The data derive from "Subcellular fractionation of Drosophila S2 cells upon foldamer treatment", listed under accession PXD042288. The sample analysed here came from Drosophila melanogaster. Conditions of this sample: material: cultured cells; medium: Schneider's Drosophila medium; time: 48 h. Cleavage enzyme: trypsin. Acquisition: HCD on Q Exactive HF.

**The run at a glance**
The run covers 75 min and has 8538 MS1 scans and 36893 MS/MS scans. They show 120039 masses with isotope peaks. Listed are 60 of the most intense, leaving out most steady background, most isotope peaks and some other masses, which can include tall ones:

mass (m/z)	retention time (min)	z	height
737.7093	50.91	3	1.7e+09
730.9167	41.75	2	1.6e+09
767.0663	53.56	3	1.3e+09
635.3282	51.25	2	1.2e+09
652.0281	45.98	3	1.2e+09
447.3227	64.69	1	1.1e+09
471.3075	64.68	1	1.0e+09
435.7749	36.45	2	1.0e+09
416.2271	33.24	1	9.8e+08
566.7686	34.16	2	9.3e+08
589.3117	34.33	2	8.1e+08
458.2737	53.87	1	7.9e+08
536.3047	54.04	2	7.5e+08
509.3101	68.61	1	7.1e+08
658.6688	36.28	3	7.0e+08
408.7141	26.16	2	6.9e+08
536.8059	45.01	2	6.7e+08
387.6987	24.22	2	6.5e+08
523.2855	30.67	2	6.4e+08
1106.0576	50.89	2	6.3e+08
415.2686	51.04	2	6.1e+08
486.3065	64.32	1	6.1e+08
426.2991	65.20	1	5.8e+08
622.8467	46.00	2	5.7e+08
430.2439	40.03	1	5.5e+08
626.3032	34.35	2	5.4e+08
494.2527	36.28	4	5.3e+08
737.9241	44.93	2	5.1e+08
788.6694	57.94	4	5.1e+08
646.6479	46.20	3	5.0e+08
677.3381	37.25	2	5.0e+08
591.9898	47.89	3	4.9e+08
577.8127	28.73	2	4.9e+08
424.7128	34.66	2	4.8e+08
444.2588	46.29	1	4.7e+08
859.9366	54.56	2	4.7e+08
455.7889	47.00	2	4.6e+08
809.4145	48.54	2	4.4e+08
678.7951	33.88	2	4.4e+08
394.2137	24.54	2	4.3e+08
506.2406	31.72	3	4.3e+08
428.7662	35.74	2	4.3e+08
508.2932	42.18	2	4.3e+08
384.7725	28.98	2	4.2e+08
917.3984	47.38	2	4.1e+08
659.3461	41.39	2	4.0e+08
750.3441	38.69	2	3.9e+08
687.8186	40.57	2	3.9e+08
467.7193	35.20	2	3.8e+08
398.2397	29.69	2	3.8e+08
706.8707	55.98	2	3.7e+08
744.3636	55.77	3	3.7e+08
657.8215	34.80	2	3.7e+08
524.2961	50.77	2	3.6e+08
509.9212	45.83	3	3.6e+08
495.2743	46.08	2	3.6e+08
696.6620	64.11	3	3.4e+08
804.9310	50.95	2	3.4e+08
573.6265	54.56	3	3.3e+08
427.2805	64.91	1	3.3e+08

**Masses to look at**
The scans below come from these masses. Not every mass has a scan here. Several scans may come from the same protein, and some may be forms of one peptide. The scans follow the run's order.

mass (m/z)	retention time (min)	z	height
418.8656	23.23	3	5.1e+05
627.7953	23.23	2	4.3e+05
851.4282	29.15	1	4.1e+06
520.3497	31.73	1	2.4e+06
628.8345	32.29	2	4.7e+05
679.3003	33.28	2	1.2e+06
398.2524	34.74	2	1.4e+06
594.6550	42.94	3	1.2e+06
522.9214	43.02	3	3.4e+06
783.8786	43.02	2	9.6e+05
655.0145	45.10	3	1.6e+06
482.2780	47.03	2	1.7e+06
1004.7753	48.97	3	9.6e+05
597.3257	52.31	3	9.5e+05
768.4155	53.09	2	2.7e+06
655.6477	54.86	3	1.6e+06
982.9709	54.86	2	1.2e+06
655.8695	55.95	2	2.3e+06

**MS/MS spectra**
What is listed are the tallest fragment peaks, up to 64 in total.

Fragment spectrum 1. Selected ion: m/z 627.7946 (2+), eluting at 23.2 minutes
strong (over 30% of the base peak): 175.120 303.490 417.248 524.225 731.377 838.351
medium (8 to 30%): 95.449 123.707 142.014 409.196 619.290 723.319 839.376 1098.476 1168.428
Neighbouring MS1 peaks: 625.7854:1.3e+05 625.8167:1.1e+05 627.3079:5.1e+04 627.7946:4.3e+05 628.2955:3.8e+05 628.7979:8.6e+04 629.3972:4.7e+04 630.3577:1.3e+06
Best match: RHDDGAADLER
Chance of being right: 0.99
Source protein: GEO07882p1 (dHYPK, Q9VFN9)
Peak identities: 175.12: y(1); 417.25: y(3); 731.38: y(7); 1098.48: y(10); 409.20: b(3); 524.23: b(4); 723.32: b(7); 838.35: b(8); 619.29: prec-NH3^2

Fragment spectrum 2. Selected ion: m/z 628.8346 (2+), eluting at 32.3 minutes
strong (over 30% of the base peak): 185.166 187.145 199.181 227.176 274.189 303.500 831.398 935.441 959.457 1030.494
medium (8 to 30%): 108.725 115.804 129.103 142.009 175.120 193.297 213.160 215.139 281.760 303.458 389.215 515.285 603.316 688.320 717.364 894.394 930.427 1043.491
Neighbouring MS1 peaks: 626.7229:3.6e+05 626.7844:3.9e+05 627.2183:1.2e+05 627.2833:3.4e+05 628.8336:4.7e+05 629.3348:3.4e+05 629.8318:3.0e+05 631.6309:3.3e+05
Best match: IIAQNNVDDVR
Chance of being right: 0.99
Source protein: Mitochondrial import inner membrane translocase subunit TIM50-C (ttm50, Q9W4V8)
Peak identities: 175.12: y(1); 274.19: y(2); 389.22: y(3); 603.32: y(5); 831.40: y(7); 959.46: y(8); 1030.49: y(9); 227.18: b(2); 199.18: a(2)

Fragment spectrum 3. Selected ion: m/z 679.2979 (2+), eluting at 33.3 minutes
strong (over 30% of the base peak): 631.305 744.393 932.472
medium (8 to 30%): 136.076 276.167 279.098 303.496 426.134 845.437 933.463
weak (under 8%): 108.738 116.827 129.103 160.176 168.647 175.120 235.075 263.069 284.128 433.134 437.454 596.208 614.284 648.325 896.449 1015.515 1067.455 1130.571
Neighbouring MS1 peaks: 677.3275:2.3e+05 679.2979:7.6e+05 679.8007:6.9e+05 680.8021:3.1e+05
Best match: YDM[Oxidation]STLPEETR
Chance of being right: 0.99
Source protein: LD44506p (Tbc1d22, Q95RC5)
Peak identities: 175.12: y(1); 276.17: y(2); 631.31: y(5); 744.39: y(6); 845.44: y(7); 932.47: y(8); 279.10: b(2); 426.13: b(3); 614.28: y(5)-NH3; 1015.52: y(9)-CH4SO; 596.21: b(5)-H2O; 235.08: int M[Oxidation]S; 263.07: int DM[Oxidation]; 136.08: Y immonium

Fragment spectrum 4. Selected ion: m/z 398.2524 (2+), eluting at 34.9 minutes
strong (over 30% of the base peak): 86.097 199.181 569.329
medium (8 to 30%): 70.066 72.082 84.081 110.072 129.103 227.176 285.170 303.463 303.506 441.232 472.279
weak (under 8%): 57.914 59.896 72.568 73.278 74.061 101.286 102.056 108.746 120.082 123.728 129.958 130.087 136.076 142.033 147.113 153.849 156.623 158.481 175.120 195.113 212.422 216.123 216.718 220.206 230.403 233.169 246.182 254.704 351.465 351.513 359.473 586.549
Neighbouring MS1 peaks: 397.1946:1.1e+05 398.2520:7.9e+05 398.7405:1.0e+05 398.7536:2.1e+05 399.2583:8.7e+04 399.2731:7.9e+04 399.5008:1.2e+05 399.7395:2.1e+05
Best match: LLPDPLK
Chance of being right: 0.70
Lower-ranked matches: none of these, 0.30
Source protein: Mitochondrial import inner membrane translocase subunit TIM50-C (ttm50, Q9W4V8), if the peptide is right
Peak identities: 147.11: y(1); 472.28: y(4); 569.33: y(5); 285.17: y(5)^2; 227.18: b(2); 129.10: y(1)-H2O; 130.09: y(1)-NH3; 199.18: a(2); 70.07: P immonium; 84.08: K-NH3 immonium; 86.10: L/I immonium

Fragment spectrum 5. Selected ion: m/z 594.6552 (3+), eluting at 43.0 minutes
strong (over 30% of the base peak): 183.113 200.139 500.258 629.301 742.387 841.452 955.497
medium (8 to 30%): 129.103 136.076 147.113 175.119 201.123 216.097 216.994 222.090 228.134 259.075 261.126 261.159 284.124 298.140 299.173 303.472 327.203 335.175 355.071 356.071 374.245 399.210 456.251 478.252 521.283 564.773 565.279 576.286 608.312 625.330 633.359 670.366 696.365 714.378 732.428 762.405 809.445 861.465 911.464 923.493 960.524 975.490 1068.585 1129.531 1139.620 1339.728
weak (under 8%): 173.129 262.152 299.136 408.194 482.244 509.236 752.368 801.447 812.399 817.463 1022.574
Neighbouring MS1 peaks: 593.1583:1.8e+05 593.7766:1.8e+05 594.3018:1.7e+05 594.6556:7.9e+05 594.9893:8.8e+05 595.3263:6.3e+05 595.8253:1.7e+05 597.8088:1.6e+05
Best match: QVSQTVALNVIETHSR
Chance of being right: 0.99
Source protein: LD44506p (Tbc1d22, Q95RC5)
Peak identities: 175.12: y(1); 262.15: y(2); 399.21: y(3); 500.26: y(4); 629.30: y(5); 742.39: y(6); 841.45: y(7); 955.50: y(8); 478.25: y(8)^2; 1068.59: y(9); 1139.62: y(10); 1339.73: y(12); 670.37: y(12)^2; 228.13: b(2); 714.38: b(7); 482.24: y(4)-H2O; 298.14: b(3)-NH3; 625.33: b(6)-H2O; 696.37: b(7)-H2O; 809.45: b(8)-H2O; 923.49: b(9)-H2O; 200.14: a(2); 173.13: int TV-CO; 183.11: int TV-H2O; 201.12: int TV; 216.10: int SQ; 299.17: int ALN; 327.20: int LNV

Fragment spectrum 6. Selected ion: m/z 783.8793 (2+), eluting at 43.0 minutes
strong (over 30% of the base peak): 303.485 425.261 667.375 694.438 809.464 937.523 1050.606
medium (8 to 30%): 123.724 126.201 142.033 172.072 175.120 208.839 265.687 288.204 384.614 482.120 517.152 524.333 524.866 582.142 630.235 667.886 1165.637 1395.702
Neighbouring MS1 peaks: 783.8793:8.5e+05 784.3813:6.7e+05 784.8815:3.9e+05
Best match: GNDDDIQDGLVHIR
Chance of being right: 0.99
Source protein: Eukaryotic translation initiation factor eIF1 (eIF1, Q9VZS3)
Peak identities: 175.12: y(1); 288.20: y(2); 425.26: y(3); 524.33: y(4); 694.44: y(6); 809.46: y(7); 937.52: y(8); 1050.61: y(9); 1165.64: y(10); 1395.70: y(12); 172.07: b(2); 517.15: b(5); 630.24: b(6)

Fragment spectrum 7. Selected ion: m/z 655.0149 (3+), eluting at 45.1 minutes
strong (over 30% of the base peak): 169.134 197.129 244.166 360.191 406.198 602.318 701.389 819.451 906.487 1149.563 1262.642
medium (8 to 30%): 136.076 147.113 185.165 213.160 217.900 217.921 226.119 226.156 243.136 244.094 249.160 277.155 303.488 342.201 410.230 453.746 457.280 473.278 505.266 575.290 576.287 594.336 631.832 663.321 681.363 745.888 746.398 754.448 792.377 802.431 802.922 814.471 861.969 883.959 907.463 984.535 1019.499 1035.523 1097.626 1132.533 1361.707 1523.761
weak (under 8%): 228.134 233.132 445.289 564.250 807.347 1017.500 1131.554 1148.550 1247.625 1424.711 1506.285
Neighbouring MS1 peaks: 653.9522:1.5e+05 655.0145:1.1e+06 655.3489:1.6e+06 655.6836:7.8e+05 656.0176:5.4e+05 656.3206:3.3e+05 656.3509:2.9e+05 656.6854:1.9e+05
Best match: PVYLEVINESPQHNVPK
Chance of being right: 0.99
Source protein: BolA-like protein DDB_G0274169 (CG13621, Q9VC53)
Peak identities: 147.11: y(1); 244.17: y(2); 457.28: y(4); 594.34: y(5); 819.45: y(7); 410.23: y(7)^2; 906.49: y(8); 453.75: y(8)^2; 1035.52: y(9); 1149.56: y(10); 575.29: y(10)^2; 1262.64: y(11); 631.83: y(11)^2; 1361.71: y(12); 681.36: y(12)^2; 745.89: y(13)^2; 802.43: y(14)^2; 883.96: y(15)^2; 197.13: b(2); 360.19: b(3); 473.28: b(4); 602.32: b(5); 701.39: b(6); 814.47: b(7); 226.16: y(2)-H2O; 1017.50: y(9)-H2O; 1131.55: y(10)-H2O; 1132.53: y(10)-NH3; 169.13: a(2); 185.17: int VI-CO; 213.16: int VI; 226.12: int PQ; 228.13: int IN; 243.14: int LE; 244.09: int NE; 249.16: int YL-CO; 277.16: int YL; 342.20: int LEV; 406.20: int YLE; 505.27: int VYLE; 576.29: int PQHNV; 136.08: Y immonium

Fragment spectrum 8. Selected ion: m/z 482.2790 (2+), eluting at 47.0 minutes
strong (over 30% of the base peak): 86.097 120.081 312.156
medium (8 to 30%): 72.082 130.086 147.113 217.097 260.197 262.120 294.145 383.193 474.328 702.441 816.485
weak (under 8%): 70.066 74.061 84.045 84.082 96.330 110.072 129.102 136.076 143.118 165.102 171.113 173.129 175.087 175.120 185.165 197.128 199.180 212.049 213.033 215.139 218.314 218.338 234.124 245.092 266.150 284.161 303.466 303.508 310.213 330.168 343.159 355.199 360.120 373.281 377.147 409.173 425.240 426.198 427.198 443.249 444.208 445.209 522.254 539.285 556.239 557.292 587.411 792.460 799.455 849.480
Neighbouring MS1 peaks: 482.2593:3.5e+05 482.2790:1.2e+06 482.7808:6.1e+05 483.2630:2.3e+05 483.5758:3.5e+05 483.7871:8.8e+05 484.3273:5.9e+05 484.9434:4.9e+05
Best match: FNDLTLIK
Chance of being right: 0.99
Source protein: BolA-like protein DDB_G0274169 (CG13621, Q9VC53)
Peak identities: 147.11: y(1); 260.20: y(2); 373.28: y(3); 474.33: y(4); 587.41: y(5); 702.44: y(6); 816.49: y(7); 262.12: b(2); 377.15: b(3); 129.10: y(1)-H2O; 130.09: y(1)-NH3; 799.46: y(7)-NH3; 245.09: b(2)-NH3; 360.12: b(3)-NH3; 234.12: a(2); 197.13: int LT-H2O; 215.14: int LT; 312.16: int DLT-H2O; 330.17: int DLT; 343.16: int NDL; 443.25: int DLTL; 444.21: int NDLT; 74.06: T immonium; 84.08: K-NH3 immonium; 86.10: L/I immonium; 120.08: F immonium

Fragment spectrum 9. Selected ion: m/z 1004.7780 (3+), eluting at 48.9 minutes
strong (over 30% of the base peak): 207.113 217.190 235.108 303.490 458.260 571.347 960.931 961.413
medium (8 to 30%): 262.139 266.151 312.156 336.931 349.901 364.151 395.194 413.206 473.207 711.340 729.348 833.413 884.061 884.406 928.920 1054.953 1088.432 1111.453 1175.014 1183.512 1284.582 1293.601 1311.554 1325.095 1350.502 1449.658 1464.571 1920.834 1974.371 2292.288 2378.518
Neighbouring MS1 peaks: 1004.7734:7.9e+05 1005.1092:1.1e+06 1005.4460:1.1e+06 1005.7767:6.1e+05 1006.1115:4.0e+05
Best match: YAEPSVEQTSPPYDHSFEDM[Oxidation]DLPVDK
Chance of being right: 0.90
Source protein: Mitogen-activated protein kinase p38a (p38a, O62618)
Peak identities: 262.14: y(2); 458.26: y(4); 571.35: y(5); 833.41: y(7); 1920.83: y(16); 960.93: y(16)^2; 1054.95: y(18)^2; 1183.51: y(20)^2; 1325.10: y(23)^2; 235.11: b(2); 364.15: b(3); 1449.66: b(13); 928.92: y(16)-CH4SO^2; 1175.01: y(20)-NH3^2; 207.11: a(2); 312.16: int PVD; 413.21: int EPSV; 473.21: int PPYD

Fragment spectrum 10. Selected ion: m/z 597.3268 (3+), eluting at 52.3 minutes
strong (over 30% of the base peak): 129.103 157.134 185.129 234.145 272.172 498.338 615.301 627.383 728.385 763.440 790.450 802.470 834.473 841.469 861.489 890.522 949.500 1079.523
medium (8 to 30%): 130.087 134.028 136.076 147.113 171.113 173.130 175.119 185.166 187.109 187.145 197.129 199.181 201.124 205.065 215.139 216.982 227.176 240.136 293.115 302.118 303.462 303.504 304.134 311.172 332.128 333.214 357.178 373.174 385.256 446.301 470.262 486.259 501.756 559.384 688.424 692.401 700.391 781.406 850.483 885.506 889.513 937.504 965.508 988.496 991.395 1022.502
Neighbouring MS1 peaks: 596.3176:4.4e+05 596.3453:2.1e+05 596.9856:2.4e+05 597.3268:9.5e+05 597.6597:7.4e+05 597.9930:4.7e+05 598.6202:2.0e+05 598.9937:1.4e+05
Best match: KEDIELIM[Oxidation]NELLVSK
Chance of being right: 0.99
Source protein: GEO07882p1 (dHYPK, Q9VFN9)
Peak identities: 147.11: y(1); 234.15: y(2); 333.21: y(3); 446.30: y(4); 559.38: y(5); 688.42: y(6); 802.47: y(7); 949.50: y(8); 373.17: b(3); 486.26: b(4); 615.30: b(5); 728.39: b(6); 841.47: b(7); 988.50: b(8); 129.10: y(1)-H2O; 130.09: y(1)-NH3; 215.14: y(4)-NH3^2; 885.51: y(8)-CH4SO; 240.14: b(2)-H2O; 700.39: a(6); 357.18: int NEL; 470.26: int NELL

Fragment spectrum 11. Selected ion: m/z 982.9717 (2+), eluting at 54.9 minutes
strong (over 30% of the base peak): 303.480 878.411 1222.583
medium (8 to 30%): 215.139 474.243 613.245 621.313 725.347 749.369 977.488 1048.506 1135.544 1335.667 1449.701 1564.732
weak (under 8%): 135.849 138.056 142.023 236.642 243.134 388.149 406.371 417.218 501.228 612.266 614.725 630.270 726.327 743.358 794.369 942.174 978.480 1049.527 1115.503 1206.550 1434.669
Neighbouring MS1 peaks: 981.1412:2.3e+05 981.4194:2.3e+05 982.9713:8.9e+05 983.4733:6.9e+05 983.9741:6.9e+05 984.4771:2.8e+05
Best match: EISADNISSAVEQFGNQR
Chance of being right: 0.99
Source protein: GEO07882p1 (dHYPK, Q9VFN9)
Peak identities: 417.22: y(3); 474.24: y(4); 621.31: y(5); 749.37: y(6); 878.41: y(7); 977.49: y(8); 1048.51: y(9); 1135.54: y(10); 1222.58: y(11); 1335.67: y(12); 1449.70: y(13); 725.35: y(13)^2; 1564.73: y(14); 243.13: b(2); 630.27: b(6); 743.36: b(7); 612.27: b(6)-H2O; 613.25: b(6)-NH3; 726.33: b(7)-NH3; 215.14: a(2)

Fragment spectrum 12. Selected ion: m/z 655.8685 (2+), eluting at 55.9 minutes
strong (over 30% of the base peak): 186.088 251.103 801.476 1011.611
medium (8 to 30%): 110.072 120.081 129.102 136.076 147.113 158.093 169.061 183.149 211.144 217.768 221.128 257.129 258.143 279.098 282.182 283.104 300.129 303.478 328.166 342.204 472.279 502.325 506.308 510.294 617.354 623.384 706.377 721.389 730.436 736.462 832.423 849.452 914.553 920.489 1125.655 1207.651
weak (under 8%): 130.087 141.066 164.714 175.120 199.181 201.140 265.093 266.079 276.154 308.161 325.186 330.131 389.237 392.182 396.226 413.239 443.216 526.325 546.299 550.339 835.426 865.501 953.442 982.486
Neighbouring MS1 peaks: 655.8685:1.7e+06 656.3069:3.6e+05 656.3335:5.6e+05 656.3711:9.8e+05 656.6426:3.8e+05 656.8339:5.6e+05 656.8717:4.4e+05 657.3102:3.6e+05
Best match: NANPLAIDLLEK
Chance of being right: 0.99
Source protein: Mitogen-activated protein kinase p38a (p38a, O62618)
Peak identities: 147.11: y(1); 276.15: y(2); 389.24: y(3); 502.33: y(4); 617.35: y(5); 730.44: y(6); 801.48: y(7); 914.55: y(8); 1011.61: y(9); 506.31: y(9)^2; 1125.66: y(10); 186.09: b(2); 300.13: b(3); 129.10: y(1)-H2O; 130.09: y(1)-NH3; 258.14: y(2)-H2O; 169.06: b(2)-NH3; 283.10: b(3)-NH3; 158.09: a(2); 183.15: int PL-CO; 211.14: int PL; 282.18: int PLA; 325.19: int NPL; 342.20: int IDL; 396.23: int ANPL; 413.24: int LAID; 510.29: int PLAID

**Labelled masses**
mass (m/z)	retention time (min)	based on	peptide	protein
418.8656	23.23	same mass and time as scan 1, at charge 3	RHDDGAADLER	dHYPK
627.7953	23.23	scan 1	RHDDGAADLER	dHYPK
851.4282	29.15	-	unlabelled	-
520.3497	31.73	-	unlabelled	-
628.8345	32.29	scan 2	IIAQNNVDDVR	ttm50
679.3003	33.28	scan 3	YDM[Oxidation]STLPEETR	Tbc1d22
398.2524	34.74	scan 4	LLPDPLK (uncertain)	ttm50, if the peptide is right
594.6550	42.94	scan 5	QVSQTVALNVIETHSR	Tbc1d22
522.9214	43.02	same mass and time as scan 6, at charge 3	GNDDDIQDGLVHIR	eIF1
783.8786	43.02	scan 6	GNDDDIQDGLVHIR	eIF1
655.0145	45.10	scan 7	PVYLEVINESPQHNVPK	BolA-like protein DDB_G0274169 (Q9VC53)
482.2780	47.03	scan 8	FNDLTLIK	BolA-like protein DDB_G0274169 (Q9VC53)
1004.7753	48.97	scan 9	YAEPSVEQTSPPYDHSFEDM[Oxidation]DLPVDK	p38a
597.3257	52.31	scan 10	KEDIELIM[Oxidation]NELLVSK	dHYPK
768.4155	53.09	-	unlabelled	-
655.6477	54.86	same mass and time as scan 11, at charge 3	EISADNISSAVEQFGNQR	dHYPK
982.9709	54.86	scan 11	EISADNISSAVEQFGNQR	dHYPK
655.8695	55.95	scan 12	NANPLAIDLLEK	p38a

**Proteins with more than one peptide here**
- Scans 1, 10 and 11: 3 peptides of GEO07882p1 (dHYPK, Q9VFN9). These scans cover residues 29-39, 48-65 and 86-100 of its 124 residues.
- Scans 3 and 5: 2 peptides of LD44506p (Tbc1d22, Q95RC5). These scans cover residues 136-151 and 373-383 of its 546 residues.
- Scans 7 and 8: 2 peptides of BolA-like protein DDB_G0274169 (CG13621, Q9VC53). These scans cover residues 60-76 and 91-98 of its 150 residues.
- Scans 9 and 12: 2 peptides of Mitogen-activated protein kinase p38a (p38a, O62618). These scans cover residues 280-291 and 315-340 of its 366 residues.